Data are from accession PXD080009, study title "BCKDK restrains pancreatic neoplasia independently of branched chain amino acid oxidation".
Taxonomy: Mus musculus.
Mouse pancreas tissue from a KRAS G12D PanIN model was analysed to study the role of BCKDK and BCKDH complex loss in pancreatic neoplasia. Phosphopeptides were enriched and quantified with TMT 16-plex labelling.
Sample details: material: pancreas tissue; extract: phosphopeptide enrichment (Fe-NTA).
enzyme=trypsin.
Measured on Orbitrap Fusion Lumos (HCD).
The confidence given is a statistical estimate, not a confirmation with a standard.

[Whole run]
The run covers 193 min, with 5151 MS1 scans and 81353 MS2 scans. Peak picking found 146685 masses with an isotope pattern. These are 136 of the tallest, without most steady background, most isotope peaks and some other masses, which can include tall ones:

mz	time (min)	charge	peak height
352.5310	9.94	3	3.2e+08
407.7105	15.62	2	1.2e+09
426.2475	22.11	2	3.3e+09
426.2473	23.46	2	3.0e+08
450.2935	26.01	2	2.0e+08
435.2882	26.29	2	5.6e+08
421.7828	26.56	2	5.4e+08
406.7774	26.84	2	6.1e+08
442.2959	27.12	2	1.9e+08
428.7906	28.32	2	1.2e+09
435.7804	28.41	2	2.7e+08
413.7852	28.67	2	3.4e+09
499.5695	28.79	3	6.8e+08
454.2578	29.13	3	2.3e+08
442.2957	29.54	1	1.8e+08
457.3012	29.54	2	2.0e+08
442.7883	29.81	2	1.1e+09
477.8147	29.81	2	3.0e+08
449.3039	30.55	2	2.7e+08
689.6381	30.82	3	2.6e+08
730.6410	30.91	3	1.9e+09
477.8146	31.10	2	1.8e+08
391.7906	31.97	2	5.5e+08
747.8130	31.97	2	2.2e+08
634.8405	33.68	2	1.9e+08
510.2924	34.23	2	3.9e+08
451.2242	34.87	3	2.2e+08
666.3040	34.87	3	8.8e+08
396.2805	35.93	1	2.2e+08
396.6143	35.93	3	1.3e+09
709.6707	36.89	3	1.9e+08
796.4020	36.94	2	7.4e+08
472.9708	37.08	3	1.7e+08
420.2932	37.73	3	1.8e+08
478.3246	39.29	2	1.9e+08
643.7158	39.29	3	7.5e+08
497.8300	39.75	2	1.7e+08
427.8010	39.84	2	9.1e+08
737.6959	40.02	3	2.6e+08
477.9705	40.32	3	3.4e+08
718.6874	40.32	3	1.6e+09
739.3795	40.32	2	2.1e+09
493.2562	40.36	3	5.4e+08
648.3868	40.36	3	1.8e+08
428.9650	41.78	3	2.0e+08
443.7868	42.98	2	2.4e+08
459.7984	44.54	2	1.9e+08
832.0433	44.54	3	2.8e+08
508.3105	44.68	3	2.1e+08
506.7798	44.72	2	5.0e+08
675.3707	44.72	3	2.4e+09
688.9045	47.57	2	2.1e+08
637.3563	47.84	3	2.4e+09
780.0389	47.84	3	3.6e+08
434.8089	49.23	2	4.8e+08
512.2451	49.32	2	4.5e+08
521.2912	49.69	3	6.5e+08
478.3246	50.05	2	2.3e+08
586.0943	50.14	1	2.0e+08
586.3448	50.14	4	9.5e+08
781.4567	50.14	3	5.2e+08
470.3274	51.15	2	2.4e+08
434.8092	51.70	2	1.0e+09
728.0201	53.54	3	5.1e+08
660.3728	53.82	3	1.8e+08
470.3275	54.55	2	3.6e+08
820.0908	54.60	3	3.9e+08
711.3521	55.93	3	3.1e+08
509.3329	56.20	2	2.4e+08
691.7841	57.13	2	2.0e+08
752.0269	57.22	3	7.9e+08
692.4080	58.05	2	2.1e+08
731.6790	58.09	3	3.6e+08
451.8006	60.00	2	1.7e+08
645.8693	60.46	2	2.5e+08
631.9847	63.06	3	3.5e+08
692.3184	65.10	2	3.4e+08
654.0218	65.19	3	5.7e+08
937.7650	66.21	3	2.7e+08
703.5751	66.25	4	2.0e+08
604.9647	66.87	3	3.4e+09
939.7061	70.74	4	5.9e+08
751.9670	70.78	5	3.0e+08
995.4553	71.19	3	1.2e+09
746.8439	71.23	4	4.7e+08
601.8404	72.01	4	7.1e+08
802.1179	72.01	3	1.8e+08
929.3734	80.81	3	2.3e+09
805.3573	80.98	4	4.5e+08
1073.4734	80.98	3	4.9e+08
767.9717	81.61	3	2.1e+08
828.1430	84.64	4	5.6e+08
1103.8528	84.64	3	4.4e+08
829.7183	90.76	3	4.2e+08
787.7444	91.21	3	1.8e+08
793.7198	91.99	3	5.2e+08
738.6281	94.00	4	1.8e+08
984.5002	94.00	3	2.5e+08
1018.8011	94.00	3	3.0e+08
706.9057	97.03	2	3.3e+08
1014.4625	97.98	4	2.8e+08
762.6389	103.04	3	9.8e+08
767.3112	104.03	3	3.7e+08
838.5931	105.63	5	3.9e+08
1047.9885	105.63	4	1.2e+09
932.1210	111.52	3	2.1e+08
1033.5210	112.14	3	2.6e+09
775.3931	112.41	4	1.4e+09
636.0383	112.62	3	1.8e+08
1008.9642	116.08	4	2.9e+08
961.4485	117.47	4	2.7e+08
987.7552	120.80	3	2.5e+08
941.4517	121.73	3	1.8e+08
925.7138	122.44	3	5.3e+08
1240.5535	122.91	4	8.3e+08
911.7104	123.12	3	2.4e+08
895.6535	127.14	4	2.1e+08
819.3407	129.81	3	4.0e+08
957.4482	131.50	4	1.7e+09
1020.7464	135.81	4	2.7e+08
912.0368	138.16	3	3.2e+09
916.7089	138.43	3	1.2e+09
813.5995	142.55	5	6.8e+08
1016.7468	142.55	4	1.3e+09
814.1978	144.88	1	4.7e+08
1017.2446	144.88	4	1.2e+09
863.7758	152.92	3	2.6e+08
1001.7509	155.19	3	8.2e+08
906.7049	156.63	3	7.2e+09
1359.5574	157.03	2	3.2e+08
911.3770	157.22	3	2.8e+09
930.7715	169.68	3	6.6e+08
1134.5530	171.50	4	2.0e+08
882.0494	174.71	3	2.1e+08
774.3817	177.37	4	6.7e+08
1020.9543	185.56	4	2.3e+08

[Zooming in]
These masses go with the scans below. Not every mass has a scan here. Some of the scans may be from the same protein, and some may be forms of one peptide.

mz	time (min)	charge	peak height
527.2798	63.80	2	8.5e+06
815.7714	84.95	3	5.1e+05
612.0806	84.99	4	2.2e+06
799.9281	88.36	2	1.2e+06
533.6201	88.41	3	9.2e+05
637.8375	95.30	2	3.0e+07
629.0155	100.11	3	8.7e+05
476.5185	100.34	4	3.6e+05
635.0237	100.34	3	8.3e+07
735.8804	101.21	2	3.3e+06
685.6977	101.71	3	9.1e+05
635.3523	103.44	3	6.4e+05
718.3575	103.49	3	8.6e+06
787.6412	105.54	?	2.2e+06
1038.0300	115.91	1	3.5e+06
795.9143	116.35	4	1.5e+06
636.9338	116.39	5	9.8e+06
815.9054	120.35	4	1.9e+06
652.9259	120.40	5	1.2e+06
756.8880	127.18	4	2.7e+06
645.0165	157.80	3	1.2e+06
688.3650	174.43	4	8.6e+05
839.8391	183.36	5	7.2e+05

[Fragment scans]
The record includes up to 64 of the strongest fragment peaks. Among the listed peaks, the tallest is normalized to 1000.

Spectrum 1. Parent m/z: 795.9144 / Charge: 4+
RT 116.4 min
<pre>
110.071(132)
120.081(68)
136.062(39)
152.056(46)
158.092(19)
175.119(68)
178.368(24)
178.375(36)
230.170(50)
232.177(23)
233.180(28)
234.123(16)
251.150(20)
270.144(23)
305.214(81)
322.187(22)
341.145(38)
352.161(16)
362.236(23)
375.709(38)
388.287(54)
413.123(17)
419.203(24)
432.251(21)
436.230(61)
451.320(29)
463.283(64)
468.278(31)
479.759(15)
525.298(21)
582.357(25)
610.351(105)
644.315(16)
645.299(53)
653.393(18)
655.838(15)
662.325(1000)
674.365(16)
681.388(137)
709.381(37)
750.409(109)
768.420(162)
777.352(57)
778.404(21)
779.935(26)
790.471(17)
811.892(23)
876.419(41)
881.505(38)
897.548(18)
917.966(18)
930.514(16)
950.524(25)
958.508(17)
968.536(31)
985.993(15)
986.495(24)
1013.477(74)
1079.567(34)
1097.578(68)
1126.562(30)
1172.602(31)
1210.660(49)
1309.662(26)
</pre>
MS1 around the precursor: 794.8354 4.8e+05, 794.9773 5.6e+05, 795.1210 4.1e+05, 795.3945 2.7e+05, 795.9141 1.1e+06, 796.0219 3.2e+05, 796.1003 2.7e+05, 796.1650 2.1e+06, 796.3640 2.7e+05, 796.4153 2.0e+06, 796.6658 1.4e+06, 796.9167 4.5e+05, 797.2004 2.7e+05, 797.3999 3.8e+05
Candidate sequences:
- (tmtpro)-GTFASLSELHC(cam)DK(tmtpro)LHVDPENFR, 99%
Fragment ions:
mz,ion
175.119,y1
322.187,y2
436.230,y3
662.325,y5
777.352,y6
876.419,y7
1013.477,y8
1126.562,y9
779.935,y10++
985.993,y13++
362.236,b1
463.283,b2
610.351,b3
681.388,b4
768.420,b5
881.505,b6
968.536,b7
1097.578,b8
1210.660,b9
674.365,b10++
811.892,b12++
158.092,y1-NH3
419.203,y3-NH3
644.315,y5-H2O
645.299,y5-NH3
750.409,b5-H2O
950.524,b7-H2O
1079.567,b8-H2O
582.357,a3
653.393,a4
251.150,LH internal
341.145,PEN internal
352.161,HVD internal
413.123,HC(cam)D internal
110.071,imm. H
120.081,imm. F
305.214,tag ion
986.495,y13++ isotope

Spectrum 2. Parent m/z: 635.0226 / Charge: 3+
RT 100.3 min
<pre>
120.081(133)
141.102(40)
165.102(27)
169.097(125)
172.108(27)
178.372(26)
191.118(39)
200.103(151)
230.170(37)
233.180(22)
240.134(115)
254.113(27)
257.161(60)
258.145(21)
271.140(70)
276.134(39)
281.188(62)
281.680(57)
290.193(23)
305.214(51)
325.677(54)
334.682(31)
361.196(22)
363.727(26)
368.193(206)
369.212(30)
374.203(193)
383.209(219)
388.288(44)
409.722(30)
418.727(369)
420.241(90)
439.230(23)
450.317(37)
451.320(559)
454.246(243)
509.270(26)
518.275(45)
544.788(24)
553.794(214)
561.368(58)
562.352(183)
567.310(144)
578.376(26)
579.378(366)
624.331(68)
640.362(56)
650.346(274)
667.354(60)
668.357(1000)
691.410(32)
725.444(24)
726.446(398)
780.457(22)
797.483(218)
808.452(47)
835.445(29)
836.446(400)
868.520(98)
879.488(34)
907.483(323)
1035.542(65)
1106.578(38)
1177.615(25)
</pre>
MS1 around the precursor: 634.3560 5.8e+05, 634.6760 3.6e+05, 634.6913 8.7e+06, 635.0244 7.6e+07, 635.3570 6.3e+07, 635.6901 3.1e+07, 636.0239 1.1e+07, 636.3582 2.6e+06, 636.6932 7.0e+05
Candidate sequences:
- (tmtpro)-DFTPAAQAAFQK(tmtpro), 99%
Fragment ions:
mz,ion
451.320,y1
579.378,y2
290.193,y2++
726.446,y3
363.727,y3++
797.483,y4
868.520,y5
420.241,b1
567.310,b2
668.357,b3
836.446,b5
907.483,b6
1035.542,b7
1106.578,b8
1177.615,b9
561.368,y2-H2O
562.352,y2-NH3
281.680,y2-NH3++
780.457,y4-NH3
650.346,b3-H2O
640.362,a3
808.452,a5
879.488,a6
141.102,PA-CO internal
169.097,PA internal
172.108,AQ-CO internal
200.103,AQ internal
240.134,PAA internal
271.140,AAQ internal
276.134,FQ internal
368.193,PAAQ internal
439.230,PAAQA internal
120.081,imm. F
305.214,tag ion

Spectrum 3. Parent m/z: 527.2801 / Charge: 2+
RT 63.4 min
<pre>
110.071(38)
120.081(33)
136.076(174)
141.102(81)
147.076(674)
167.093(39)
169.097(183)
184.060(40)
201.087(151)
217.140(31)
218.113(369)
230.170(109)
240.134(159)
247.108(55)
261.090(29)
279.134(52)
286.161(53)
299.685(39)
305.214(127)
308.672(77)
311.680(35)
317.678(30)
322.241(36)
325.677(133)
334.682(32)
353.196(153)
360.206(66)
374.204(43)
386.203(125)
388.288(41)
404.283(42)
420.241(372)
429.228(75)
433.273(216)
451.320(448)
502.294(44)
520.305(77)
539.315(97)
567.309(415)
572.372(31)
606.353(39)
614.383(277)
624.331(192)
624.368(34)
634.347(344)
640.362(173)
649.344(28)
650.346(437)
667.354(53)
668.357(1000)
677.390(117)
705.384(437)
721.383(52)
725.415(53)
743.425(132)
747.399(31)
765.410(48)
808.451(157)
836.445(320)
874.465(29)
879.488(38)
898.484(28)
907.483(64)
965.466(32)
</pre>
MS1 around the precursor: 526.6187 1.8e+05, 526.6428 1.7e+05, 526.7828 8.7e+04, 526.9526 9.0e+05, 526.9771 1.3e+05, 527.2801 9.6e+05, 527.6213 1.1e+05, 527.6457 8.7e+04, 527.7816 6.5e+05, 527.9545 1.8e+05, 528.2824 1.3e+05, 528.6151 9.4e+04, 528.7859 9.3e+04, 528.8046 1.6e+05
Compared with scan 2, the neutral mass is about 849.50 Da lighter. Recurring here: scan 2's b1, b2, b3, b5 and b6.
Candidate sequences:
- (tmtpro)-DFTPAAQ, 98%
Fragment ions:
mz,ion
147.076,y1
218.113,y2
386.203,y4
420.241,b1
567.309,b2
668.357,b3
765.410,b4
836.445,b5
907.483,b6
201.087,y2-NH3
650.346,b3-H2O
747.399,b4-H2O
539.315,a2
640.362,a3
808.451,a5
879.488,a6
141.102,PA-CO internal
169.097,PA internal
240.134,PAA internal
120.081,imm. F
305.214,tag ion

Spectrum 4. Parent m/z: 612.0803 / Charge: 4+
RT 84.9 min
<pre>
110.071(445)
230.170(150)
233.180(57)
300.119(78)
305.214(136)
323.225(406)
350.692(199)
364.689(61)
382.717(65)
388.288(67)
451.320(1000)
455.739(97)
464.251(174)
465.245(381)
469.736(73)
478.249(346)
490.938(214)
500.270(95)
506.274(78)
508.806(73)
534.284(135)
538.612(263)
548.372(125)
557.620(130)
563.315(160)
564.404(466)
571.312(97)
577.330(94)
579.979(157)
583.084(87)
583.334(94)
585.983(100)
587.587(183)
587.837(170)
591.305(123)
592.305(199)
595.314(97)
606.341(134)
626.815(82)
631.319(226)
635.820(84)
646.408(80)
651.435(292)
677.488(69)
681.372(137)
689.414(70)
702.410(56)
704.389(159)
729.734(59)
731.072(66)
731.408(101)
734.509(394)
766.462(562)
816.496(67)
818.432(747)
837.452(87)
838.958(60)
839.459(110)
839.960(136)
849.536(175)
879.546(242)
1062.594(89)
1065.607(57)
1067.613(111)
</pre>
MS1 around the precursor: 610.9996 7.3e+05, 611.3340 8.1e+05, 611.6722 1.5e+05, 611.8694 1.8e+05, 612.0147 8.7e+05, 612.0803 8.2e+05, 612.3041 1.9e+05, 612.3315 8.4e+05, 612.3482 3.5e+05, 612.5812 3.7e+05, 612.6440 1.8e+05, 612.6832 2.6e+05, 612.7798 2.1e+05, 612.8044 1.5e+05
Candidate sequences:
- (tmtpro)-VIT(ph)AFNDGLNHLDSLK(tmtpro), 90%
Fragment ions:
mz,ion
451.320,y1
564.404,y2
651.435,y3
766.462,y4
879.546,y5
508.806,y6++
587.587,precursor-H3PO4++++
110.071,imm. H
305.214,tag ion
587.837,precursor-H3PO4++++ isotope

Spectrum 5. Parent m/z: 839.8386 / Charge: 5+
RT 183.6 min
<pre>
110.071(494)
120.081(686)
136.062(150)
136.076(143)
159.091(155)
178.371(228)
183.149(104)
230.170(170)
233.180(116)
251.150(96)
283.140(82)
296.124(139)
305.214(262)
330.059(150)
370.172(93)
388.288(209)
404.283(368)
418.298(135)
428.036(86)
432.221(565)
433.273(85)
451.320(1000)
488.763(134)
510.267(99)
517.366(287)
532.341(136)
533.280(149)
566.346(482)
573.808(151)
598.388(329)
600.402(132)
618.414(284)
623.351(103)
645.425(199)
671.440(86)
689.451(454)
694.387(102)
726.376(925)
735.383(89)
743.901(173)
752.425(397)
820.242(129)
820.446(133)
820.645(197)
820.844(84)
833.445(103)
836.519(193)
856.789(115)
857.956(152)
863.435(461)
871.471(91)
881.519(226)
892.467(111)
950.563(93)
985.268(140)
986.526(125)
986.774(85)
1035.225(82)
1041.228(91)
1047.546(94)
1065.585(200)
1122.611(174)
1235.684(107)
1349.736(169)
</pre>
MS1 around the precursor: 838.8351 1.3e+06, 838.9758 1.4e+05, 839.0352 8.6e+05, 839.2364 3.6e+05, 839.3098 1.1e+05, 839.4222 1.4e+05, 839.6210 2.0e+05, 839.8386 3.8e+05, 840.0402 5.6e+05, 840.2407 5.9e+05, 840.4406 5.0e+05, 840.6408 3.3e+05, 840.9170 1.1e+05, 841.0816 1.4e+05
Candidate sequences:
- (tmtpro)-VITAFNDGLNHLDS(ph)LK(tmtpro)GTFASLSELHC(cam)DK(tmtpro), 65%
- (tmtpro)-VITAFNDGLNHLDSLK(tmtpro)GTFASLS(ph)ELHC(cam)DK(tmtpro), 15%
- (tmtpro)-VITAFNDGLNHLDSLK(tmtpro)GTFAS(ph)LSELHC(cam)DK(tmtpro), 15%
- (tmtpro)-VITAFNDGLNHLDSLK(tmtpro)GT(ph)FASLSELHC(cam)DK(tmtpro), 5%
Fragment ions for the first candidate:
mz,ion
451.320,y1
566.346,y2
726.376,y3
863.435,y4
432.221,y4++
488.763,y5++
404.283,b1
517.366,b2
618.414,b3
689.451,b4
836.519,b5
950.563,b6
1065.585,b7
1122.611,b8
1235.684,b9
1349.736,b10
743.901,b11++
857.956,b13++
600.402,b3-H2O
671.440,b4-H2O
735.383,b11-NH3++
892.467,b14-H3PO4++
820.242,precursor-H3PO4^5
251.150,HL internal
110.071,imm. H
120.081,imm. F
305.214,tag ion
820.446,precursor-H3PO4^5 isotope
820.645,precursor-H3PO4^5 2nd isotope
820.844,precursor-H3PO4^5 3rd isotope

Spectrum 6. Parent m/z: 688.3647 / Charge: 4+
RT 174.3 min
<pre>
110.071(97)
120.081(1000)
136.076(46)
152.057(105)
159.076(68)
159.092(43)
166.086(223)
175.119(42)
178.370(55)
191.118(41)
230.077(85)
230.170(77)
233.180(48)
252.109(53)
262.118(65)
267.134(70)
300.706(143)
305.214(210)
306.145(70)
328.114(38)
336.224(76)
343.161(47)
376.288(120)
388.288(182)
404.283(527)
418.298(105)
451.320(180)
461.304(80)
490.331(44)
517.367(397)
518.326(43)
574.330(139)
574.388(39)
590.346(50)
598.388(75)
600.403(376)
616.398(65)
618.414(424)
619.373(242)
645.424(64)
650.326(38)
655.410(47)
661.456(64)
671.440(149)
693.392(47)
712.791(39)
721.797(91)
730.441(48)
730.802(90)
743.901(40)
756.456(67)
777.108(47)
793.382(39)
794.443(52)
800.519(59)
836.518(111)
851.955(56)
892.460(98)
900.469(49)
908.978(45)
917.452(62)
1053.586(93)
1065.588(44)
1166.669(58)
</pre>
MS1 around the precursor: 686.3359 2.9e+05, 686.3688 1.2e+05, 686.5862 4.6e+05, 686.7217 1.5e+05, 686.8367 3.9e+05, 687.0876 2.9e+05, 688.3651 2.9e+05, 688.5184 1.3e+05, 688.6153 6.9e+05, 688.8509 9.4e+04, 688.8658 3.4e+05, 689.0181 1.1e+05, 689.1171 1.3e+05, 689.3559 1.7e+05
Candidate sequences:
- (tmtpro)-VITAFNDGLNHLDS(ph)LK(tmtpro)GTF, 98%
Fragment ions:
mz,ion
166.086,y1
267.134,y2
756.456,y4
404.283,b1
517.367,b2
618.414,b3
836.518,b5
1065.588,b7
743.901,b11++
306.145,y3-H2O
1053.586,y7-H3PO4
1166.669,y8-H3PO4
794.443,y12-H3PO4++
851.955,y13-H3PO4++
908.978,y14-H3PO4++
600.403,b3-H2O
671.440,b4-H2O
892.460,b14-H3PO4++
376.288,a1
159.076,GT internal
230.077,ND internal
252.109,NH internal
262.118,FN internal
490.331,K(tmtpro)G internal
110.071,imm. H
120.081,imm. F
305.214,tag ion

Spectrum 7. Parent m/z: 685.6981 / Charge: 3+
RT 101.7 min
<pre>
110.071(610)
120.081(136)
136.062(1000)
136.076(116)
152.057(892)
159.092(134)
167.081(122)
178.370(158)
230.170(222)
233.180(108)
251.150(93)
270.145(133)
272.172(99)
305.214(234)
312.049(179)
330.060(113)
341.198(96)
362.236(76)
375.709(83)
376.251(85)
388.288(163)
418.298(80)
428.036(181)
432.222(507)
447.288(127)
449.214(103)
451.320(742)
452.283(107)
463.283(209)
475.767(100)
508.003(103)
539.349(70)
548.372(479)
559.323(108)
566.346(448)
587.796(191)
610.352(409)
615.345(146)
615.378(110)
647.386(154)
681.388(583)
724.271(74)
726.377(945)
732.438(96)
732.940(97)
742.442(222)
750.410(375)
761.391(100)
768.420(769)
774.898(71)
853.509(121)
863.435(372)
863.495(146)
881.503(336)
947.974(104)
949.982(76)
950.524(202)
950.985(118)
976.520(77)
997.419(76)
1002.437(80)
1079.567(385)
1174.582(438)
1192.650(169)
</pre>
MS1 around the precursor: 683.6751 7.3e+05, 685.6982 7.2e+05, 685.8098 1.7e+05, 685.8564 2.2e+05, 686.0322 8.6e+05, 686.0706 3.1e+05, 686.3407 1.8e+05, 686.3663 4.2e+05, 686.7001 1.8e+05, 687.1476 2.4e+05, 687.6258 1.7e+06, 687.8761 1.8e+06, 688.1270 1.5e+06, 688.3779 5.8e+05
Against scan 1, the neutral mass is about 1125.56 Da lighter. Shared peaks include scan 1's b1, b2, b3, b4, b5 and b6.
Candidate sequences:
- (tmtpro)-GTFASLS(-h2o)ELHC(cam)DK(tmtpro), 85%
- other, 15%
Fragment ions:
mz,ion
451.320,y1
566.346,y2
726.377,y3
863.435,y4
432.222,y4++
976.520,y5
1174.582,y7
587.796,y7++
362.236,b1
463.283,b2
610.352,b3
681.388,b4
768.420,b5
881.503,b6
950.524,b7
1079.567,b8
1192.650,b9
750.410,b5-H2O
863.495,b6-H2O
853.509,a6
251.150,LH internal
270.145,SLS(-h2o) internal
449.214,S(-h2o)ELH internal
110.071,imm. H
120.081,imm. F
305.214,tag ion

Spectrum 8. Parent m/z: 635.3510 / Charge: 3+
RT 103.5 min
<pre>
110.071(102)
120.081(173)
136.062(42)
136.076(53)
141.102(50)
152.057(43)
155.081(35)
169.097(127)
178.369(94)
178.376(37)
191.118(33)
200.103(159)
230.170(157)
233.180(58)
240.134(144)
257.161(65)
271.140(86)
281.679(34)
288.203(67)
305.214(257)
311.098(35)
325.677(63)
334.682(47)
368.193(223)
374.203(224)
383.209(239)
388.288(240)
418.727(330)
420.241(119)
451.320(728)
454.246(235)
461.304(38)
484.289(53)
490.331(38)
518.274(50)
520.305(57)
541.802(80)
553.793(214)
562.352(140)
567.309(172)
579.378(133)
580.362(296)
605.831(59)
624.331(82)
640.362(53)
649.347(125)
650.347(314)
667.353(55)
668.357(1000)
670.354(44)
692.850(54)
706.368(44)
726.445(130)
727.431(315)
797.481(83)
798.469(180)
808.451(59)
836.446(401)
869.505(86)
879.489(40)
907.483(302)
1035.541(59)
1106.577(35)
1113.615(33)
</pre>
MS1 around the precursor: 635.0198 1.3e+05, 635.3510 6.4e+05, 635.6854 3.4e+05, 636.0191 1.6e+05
Against scan 2, the neutral mass is about 0.99 Da heavier. Recurring here: that scan's b1, b2, b3, b5, b6, b7, b8 and y1. Shifted by that mass: scan 2's y2 to 580.362, y3 to 727.431, y4 to 798.469, y5 to 869.505.
Candidate sequences:
- (tmtpro)-DFTPAAQAAFQ(deam)K(tmtpro), 95%
Fragment ions:
mz,ion
451.320,y1
580.362,y2
727.431,y3
798.469,y4
869.505,y5
420.241,b1
567.309,b2
668.357,b3
836.446,b5
907.483,b6
1035.541,b7
1106.577,b8
562.352,y2-H2O
650.347,b3-H2O
640.362,a3
808.451,a5
879.489,a6
141.102,PA-CO internal
169.097,PA internal
200.103,AQ internal
240.134,PAA internal
271.140,AAQ internal
368.193,PAAQ internal
120.081,imm. F
305.214,tag ion

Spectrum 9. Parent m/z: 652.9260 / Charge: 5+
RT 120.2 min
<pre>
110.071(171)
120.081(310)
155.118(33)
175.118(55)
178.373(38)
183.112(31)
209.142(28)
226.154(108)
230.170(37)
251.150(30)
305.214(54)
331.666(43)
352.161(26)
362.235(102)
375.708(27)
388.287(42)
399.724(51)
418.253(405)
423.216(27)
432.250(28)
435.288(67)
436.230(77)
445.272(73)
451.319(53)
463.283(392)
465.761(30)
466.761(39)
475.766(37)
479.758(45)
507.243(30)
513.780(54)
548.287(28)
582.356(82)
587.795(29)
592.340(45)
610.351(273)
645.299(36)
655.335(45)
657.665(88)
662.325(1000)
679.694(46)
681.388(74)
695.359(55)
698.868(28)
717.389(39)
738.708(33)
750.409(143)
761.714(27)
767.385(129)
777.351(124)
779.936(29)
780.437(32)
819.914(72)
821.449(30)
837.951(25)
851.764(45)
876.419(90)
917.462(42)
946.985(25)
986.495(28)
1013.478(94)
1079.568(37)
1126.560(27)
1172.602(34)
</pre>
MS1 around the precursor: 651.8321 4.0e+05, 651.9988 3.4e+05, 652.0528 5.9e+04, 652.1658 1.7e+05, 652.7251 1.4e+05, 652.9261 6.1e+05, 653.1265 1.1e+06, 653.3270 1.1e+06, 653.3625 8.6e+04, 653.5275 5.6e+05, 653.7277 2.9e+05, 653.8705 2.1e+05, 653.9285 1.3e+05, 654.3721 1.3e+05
Against scan 1, this peptide measures about 79.97 Da heavier. Shared peaks include scan 1's y1, y3, y5, y6, y7, y8, y9 and y10++.
Candidate sequences:
- (tmtpro)-GTFAS(ph)LSELHC(cam)DK(tmtpro)LHVDPENFR, 98%
Fragment ions:
mz,ion
175.118,y1
436.230,y3
662.325,y5
331.666,y5++
777.351,y6
876.419,y7
1013.478,y8
507.243,y8++
1126.560,y9
779.936,y10++
917.462,y12++
657.665,y13+++
695.359,y14+++
767.385,y16+++
362.235,b1
463.283,b2
610.351,b3
681.388,b4
645.299,y5-NH3
445.272,b2-H2O
592.340,b3-H2O
750.409,b5-H3PO4
1079.568,b8-H3PO4
435.288,a2
582.356,a3
251.150,LH internal
352.161,HVD internal
821.449,C(cam)DK(tmtpro)L internal
110.071,imm. H
120.081,imm. F
305.214,tag ion
780.437,y10++ isotope

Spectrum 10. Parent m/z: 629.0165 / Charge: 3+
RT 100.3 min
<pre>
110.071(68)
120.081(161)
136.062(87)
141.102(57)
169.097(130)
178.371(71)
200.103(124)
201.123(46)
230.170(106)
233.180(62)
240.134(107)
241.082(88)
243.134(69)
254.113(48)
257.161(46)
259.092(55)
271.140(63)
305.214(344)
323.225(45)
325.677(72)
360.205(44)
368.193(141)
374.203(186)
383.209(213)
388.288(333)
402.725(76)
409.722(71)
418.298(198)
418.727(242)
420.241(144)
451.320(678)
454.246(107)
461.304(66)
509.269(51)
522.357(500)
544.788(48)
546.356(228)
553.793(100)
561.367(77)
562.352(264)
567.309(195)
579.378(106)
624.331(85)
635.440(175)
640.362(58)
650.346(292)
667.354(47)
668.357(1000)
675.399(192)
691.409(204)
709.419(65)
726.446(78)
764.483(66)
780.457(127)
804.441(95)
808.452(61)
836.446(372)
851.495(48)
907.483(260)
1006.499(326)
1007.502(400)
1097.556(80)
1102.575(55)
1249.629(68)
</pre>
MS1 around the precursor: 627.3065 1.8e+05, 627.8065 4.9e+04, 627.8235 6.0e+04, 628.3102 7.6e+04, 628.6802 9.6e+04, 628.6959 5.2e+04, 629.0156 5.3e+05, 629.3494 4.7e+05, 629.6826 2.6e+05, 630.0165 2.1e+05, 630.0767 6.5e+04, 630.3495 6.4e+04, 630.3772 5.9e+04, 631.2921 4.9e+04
Candidate sequences: unknown

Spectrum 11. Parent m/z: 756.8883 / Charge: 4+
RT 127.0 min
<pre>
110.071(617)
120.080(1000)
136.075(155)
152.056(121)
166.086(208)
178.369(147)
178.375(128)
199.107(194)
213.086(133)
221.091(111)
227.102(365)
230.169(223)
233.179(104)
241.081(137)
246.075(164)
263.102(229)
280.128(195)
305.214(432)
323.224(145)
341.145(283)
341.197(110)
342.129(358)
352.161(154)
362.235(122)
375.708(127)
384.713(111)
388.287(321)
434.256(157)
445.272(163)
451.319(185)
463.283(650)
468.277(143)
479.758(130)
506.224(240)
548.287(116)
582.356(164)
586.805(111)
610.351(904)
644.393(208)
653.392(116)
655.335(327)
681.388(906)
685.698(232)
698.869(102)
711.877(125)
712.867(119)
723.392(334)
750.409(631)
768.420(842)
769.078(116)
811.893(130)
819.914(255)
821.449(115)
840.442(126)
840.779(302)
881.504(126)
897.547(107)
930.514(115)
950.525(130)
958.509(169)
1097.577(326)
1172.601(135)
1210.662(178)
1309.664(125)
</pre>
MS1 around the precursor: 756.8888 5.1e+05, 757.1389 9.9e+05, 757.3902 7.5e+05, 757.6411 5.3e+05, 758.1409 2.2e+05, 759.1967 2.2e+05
Against scan 1, this peptide measures about 156.10 Da lighter. Shared peaks include that scan's b2, b3, b4, b5, b6, b8, b9 and b12++. Shifted by that mass: that scan's y2 to 166.086 (y1 here), y3 to 280.128 (y2 here), y5 to 506.224 (y4 here).
Candidate sequences:
- (tmtpro)-GTFASLSELHC(cam)DK(tmtpro)LHVDPENF, 99%
Fragment ions:
mz,ion
166.086,y1
280.128,y2
506.224,y4
362.235,b1
463.283,b2
610.351,b3
681.388,b4
768.420,b5
881.504,b6
1097.577,b8
1210.662,b9
811.893,b12++
685.698,b13+++
723.392,b14+++
769.078,b15+++
840.442,b17+++
263.102,y2-NH3
445.272,b2-H2O
750.409,b5-H2O
950.525,b7-H2O
582.356,a3
653.392,a4
199.107,PE-CO internal
213.086,DP internal
227.102,PE internal
341.145,PEN internal
342.129,DPE internal
352.161,HVD internal
821.449,C(cam)DK(tmtpro)L internal
110.071,imm. H
120.080,imm. F
305.214,tag ion
840.779,b17+++ isotope

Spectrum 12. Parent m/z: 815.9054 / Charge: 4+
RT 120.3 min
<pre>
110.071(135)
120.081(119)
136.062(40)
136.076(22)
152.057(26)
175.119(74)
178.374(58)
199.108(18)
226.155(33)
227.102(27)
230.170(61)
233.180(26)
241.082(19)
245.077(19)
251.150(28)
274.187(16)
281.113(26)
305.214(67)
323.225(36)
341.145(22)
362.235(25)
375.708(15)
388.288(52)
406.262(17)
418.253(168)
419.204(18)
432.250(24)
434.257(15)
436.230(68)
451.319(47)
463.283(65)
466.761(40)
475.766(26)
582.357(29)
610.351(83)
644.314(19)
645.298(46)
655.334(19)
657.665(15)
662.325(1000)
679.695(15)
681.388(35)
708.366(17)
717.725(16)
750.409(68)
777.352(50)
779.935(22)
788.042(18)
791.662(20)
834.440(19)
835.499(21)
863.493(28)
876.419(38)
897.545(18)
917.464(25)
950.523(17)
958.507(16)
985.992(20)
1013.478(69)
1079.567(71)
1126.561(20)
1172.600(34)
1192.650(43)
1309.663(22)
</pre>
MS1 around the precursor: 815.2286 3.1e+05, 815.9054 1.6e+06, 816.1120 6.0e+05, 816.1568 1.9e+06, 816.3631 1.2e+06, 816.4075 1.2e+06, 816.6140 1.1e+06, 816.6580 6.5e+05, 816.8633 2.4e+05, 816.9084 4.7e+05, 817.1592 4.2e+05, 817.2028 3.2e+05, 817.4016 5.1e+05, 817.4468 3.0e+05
Same neutral mass as scan 9, in a different charge state and at about the same time. The peaks in common include scan 9's y5, y6, y7, y8, y9, y10++, y12++ and y13+++.
Candidate sequences:
- (tmtpro)-GTFAS(ph)LSELHC(cam)DK(tmtpro)LHVDPENFR, 98%
Fragment ions:
mz,ion
175.119,y1
436.230,y3
662.325,y5
777.352,y6
876.419,y7
1013.478,y8
1126.561,y9
779.935,y10++
917.464,y12++
985.992,y13++
657.665,y13+++
362.235,b1
463.283,b2
610.351,b3
681.388,b4
419.204,y3-NH3
644.314,y5-H2O
645.298,y5-NH3
750.409,b5-H3PO4
863.493,b6-H3PO4
950.523,b7-H3PO4
1079.567,b8-H3PO4
1192.650,b9-H3PO4
582.357,a3
199.108,PE-CO internal
227.102,PE internal
251.150,LH internal
341.145,PEN internal
708.366,C(cam)DK(tmtpro) internal
110.071,imm. H
120.081,imm. F
305.214,tag ion

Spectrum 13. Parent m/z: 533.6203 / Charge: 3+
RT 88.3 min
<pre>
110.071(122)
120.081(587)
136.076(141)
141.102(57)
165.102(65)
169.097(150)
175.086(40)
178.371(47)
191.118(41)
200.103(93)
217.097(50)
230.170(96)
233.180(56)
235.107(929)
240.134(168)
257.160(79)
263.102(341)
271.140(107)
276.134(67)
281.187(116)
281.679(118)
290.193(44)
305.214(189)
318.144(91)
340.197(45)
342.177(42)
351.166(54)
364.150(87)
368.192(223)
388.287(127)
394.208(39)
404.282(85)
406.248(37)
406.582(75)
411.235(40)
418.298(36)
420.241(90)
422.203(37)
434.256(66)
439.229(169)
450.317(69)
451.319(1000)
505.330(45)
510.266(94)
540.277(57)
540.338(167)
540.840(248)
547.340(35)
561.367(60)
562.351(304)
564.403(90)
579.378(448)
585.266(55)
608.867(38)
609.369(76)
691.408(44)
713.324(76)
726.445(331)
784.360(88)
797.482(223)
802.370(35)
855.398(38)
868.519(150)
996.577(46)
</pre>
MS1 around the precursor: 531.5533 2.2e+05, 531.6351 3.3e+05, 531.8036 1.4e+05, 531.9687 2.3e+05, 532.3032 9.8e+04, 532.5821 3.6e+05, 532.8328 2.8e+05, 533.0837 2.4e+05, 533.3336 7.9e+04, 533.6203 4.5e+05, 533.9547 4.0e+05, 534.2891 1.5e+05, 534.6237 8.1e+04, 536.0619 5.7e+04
Against scan 2, this peptide measures about 304.21 Da lighter. Recurring here: scan 2's y1, y2, y2++, y3, y4 and y5. Shifted by that mass: scan 2's b2 to 263.102, b3 to 364.150, b8 to 802.370.
Candidate sequences:
- DFTPAAQAAFQK(tmtpro), 99%
Fragment ions:
mz,ion
451.319,y1
579.378,y2
290.193,y2++
726.445,y3
797.482,y4
868.519,y5
996.577,y6
263.102,b2
364.150,b3
802.370,b8
561.367,y2-H2O
562.351,y2-NH3
281.679,y2-NH3++
585.266,b6-H2O
713.324,b7-H2O
784.360,b8-H2O
855.398,b9-H2O
235.107,a2
141.102,PA-CO internal
169.097,PA internal
200.103,AQ internal
240.134,PAA internal
271.140,AAQ internal
276.134,FQ internal
342.177,AAQA internal
368.192,PAAQ internal
439.229,PAAQA internal
510.266,PAAQAA internal
120.081,imm. F
305.214,tag ion

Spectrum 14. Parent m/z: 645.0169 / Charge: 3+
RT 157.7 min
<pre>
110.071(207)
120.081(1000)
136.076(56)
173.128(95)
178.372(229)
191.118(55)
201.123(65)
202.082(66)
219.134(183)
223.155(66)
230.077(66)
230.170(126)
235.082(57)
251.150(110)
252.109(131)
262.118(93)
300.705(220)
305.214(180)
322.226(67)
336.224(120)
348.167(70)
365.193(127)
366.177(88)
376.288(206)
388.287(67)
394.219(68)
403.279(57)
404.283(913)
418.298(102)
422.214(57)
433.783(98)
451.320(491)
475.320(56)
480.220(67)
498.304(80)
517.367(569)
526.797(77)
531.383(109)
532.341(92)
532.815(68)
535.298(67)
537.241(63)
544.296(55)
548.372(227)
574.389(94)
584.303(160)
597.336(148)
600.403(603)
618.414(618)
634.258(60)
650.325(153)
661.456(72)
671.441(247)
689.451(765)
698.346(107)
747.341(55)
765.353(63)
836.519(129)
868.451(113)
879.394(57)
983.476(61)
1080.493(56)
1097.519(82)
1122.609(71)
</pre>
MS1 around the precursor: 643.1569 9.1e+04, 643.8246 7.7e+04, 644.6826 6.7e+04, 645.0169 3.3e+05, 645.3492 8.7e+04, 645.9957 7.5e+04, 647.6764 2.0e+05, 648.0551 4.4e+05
Compared with scan 6, this peptide measures about 817.40 Da lighter. Recurring here: that scan's b1, b2, b3 and b5.
Candidate sequences:
- (tmtpro)-VITAFNDGLNHLDSL, 99%
Fragment ions:
mz,ion
219.134,y2
584.303,y5
698.346,y6
868.451,y8
983.476,y9
1097.519,y10
404.283,b1
517.367,b2
618.414,b3
689.451,b4
836.519,b5
1122.609,b8
201.123,y2-H2O
1080.493,y10-NH3
600.403,b3-H2O
671.441,b4-H2O
376.288,a1
661.456,a4
202.082,ND-CO internal
223.155,HL-CO internal
230.077,ND internal
251.150,HL internal
252.109,NH internal
262.118,FN internal
365.193,LNH internal
366.177,HLD internal
422.214,GLNH internal
480.220,NHLD internal
110.071,imm. H
120.081,imm. F
305.214,tag ion

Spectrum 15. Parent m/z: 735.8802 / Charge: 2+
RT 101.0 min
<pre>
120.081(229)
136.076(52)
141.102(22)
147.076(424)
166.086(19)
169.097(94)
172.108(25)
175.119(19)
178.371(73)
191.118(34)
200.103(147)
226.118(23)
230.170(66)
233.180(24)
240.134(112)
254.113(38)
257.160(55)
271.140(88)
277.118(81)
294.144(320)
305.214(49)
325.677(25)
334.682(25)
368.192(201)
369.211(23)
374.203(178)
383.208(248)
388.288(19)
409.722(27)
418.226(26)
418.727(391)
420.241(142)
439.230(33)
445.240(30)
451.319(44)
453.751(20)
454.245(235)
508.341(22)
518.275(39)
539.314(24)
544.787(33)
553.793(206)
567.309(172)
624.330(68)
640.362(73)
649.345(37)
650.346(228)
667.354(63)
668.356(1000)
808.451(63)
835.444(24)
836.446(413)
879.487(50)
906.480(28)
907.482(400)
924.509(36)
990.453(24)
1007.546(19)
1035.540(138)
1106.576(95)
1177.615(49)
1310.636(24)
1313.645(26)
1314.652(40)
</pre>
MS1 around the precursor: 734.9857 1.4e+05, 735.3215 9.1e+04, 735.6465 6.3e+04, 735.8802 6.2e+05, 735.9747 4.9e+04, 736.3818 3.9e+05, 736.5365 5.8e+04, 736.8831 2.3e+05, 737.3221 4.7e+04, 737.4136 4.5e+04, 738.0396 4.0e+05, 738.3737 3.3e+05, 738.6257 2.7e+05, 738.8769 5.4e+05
Compared with scan 3, this peptide measures about 417.20 Da heavier. Shared peaks include scan 3's b1, b2, b3, b5, b6 and y1.
Candidate sequences:
- (tmtpro)-DFTPAAQAAFQ, 99%
Fragment ions:
mz,ion
147.076,y1
294.144,y2
420.241,b1
567.309,b2
668.356,b3
836.446,b5
907.482,b6
1035.540,b7
1106.576,b8
1177.615,b9
277.118,y2-NH3
650.346,b3-H2O
539.314,a2
640.362,a3
808.451,a5
879.487,a6
1007.546,a7
141.102,PA-CO internal
169.097,PA internal
172.108,AQ-CO internal
200.103,AQ internal
240.134,PAA internal
271.140,AAQ internal
368.192,PAAQ internal
439.230,PAAQA internal
120.081,imm. F
305.214,tag ion

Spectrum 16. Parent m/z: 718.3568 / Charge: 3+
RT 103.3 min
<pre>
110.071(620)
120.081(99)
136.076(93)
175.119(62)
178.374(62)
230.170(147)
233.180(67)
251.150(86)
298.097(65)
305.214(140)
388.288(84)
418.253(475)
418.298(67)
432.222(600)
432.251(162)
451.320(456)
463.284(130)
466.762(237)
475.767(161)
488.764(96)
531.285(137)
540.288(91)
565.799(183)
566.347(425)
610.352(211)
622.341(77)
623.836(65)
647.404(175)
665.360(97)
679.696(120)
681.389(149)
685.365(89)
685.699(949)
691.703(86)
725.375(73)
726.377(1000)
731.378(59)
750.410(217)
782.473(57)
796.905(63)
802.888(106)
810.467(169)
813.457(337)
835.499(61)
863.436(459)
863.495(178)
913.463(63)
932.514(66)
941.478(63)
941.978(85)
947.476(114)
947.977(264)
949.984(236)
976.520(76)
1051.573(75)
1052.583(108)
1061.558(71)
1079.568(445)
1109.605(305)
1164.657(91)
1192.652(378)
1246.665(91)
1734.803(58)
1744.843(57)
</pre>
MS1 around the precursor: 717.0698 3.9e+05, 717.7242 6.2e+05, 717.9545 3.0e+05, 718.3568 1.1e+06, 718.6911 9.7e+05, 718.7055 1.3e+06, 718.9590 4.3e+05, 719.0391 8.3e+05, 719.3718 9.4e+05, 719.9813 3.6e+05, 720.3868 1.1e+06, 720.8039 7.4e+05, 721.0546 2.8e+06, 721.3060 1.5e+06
Compared with scan 12, this peptide measures about 1107.54 Da lighter. Shared peaks include scan 12's b2, b3 and b4. Shifted by that mass, divided by the ion's charge: scan 12's y13++ to 432.222 (y4++ here).
Candidate sequences:
- (tmtpro)-GTFAS(ph)LSELHC(cam)DK(tmtpro), 95%
Fragment ions:
mz,ion
451.320,y1
566.347,y2
726.377,y3
863.436,y4
432.222,y4++
976.520,y5
488.764,y5++
463.284,b2
610.352,b3
681.389,b4
796.905,y11-H3PO4++
750.410,b5-H3PO4
863.495,b6-H3PO4
1079.568,b8-H3PO4
1192.652,b9-H3PO4
665.360,b10-H3PO4++
802.888,b12-H3PO4++
685.699,precursor-H3PO4+++
251.150,LH internal
298.097,HC(cam) internal
110.071,imm. H
120.081,imm. F
305.214,tag ion

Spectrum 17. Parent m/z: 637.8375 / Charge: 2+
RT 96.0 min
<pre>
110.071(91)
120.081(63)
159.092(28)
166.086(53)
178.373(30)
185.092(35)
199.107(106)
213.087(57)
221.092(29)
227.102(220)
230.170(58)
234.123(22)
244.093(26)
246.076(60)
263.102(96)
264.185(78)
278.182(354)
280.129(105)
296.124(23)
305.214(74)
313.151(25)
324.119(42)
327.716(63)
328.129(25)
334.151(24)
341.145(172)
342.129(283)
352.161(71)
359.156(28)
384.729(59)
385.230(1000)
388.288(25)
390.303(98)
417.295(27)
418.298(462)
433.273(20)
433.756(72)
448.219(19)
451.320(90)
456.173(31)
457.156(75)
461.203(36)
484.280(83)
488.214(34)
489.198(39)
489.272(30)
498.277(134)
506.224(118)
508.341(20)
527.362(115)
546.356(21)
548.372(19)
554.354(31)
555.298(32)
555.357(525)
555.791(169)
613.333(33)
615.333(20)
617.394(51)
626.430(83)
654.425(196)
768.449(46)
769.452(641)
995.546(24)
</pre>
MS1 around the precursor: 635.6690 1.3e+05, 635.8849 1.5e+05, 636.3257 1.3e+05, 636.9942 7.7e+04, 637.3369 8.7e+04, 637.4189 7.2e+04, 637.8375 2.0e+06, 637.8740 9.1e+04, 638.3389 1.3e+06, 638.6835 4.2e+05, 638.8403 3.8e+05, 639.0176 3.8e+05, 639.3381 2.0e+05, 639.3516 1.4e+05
Against scan 11, this peptide measures about 1749.86 Da lighter. The peaks in common include scan 11's y1, y2 and y4.
Candidate sequences:
- (tmtpro)-LHVDPENF, 99%
Fragment ions:
mz,ion
166.086,y1
280.129,y2
506.224,y4
418.298,b1
555.357,b2
654.425,b3
769.452,b4
385.230,b4++
433.756,b5++
995.546,b6
498.277,b6++
555.298,b7++
263.102,y2-NH3
488.214,y4-H2O
489.198,y4-NH3
489.272,b6-H2O++
390.303,a1
527.362,a2
626.430,a3
185.092,DP-CO internal
199.107,PE-CO internal
213.087,DP internal
227.102,PE internal
244.093,EN internal
324.119,DPE-H2O internal
341.145,PEN internal
342.129,DPE internal
352.161,HVD internal
456.173,DPEN internal
110.071,imm. H
120.081,imm. F
305.214,tag ion

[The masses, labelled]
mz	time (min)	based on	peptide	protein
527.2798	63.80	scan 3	(tmtpro)-DFTPAAQ	Hbb-b1 (or a close relative)
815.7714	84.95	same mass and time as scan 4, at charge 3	(tmtpro)-VIT(ph)AFNDGLNHLDSLK(tmtpro)	Hbb-b1 (or a close relative)
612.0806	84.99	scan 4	(tmtpro)-VIT(ph)AFNDGLNHLDSLK(tmtpro)	Hbb-b1 (or a close relative)
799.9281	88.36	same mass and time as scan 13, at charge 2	DFTPAAQAAFQK(tmtpro)	Hbb-b1 (or a close relative)
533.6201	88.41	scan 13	DFTPAAQAAFQK(tmtpro)	Hbb-b1 (or a close relative)
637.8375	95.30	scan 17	(tmtpro)-LHVDPENF	Hbb-b1 (or a close relative)
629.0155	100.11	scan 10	unknown	-
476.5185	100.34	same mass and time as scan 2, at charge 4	(tmtpro)-DFTPAAQAAFQK(tmtpro)	Hbb-b1 (or a close relative)
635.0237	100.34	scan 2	(tmtpro)-DFTPAAQAAFQK(tmtpro)	Hbb-b1 (or a close relative)
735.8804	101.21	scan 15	(tmtpro)-DFTPAAQAAFQ	Hbb-b1 (or a close relative)
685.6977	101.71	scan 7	(tmtpro)-GTFASLS(-h2o)ELHC(cam)DK(tmtpro)	Hbb-b1 (or a close relative)
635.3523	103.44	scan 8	(tmtpro)-DFTPAAQAAFQ(deam)K(tmtpro)	Hbb-b1 (or a close relative)
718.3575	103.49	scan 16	(tmtpro)-GTFAS(ph)LSELHC(cam)DK(tmtpro)	Hbb-b1 (or a close relative)
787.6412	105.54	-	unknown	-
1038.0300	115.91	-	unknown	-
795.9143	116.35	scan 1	(tmtpro)-GTFASLSELHC(cam)DK(tmtpro)LHVDPENFR	Hbb-b1 (or a close relative)
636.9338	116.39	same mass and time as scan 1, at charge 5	(tmtpro)-GTFASLSELHC(cam)DK(tmtpro)LHVDPENFR	Hbb-b1 (or a close relative)
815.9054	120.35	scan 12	(tmtpro)-GTFAS(ph)LSELHC(cam)DK(tmtpro)LHVDPENFR	Hbb-b1 (or a close relative)
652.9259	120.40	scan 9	(tmtpro)-GTFAS(ph)LSELHC(cam)DK(tmtpro)LHVDPENFR	Hbb-b1 (or a close relative)
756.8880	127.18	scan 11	(tmtpro)-GTFASLSELHC(cam)DK(tmtpro)LHVDPENF	Hbb-b1 (or a close relative)
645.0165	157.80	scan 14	(tmtpro)-VITAFNDGLNHLDSL	Hbb-b1 (or a close relative)
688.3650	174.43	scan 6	(tmtpro)-VITAFNDGLNHLDS(ph)LK(tmtpro)GTF	Hbb-b1 (or a close relative)
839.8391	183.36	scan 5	(tmtpro)-VITAFNDGLNHLDS(ph)LK(tmtpro)GTFASLSELHC(cam)DK(tmtpro) (site uncertain)	Hbb-b1 (or a close relative)

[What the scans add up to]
- Scans 1, 2, 3, 4, 5, 6, 7, 8, 9, 11, 12, 13, 14, 15, 16 and 17: 11 peptides of Hemoglobin subunit beta-1 (Hbb-b1, P02088). These scans cover residues 68-105 and 122-133 of its 147 residues. 7 of the peptides could also come from a close relative.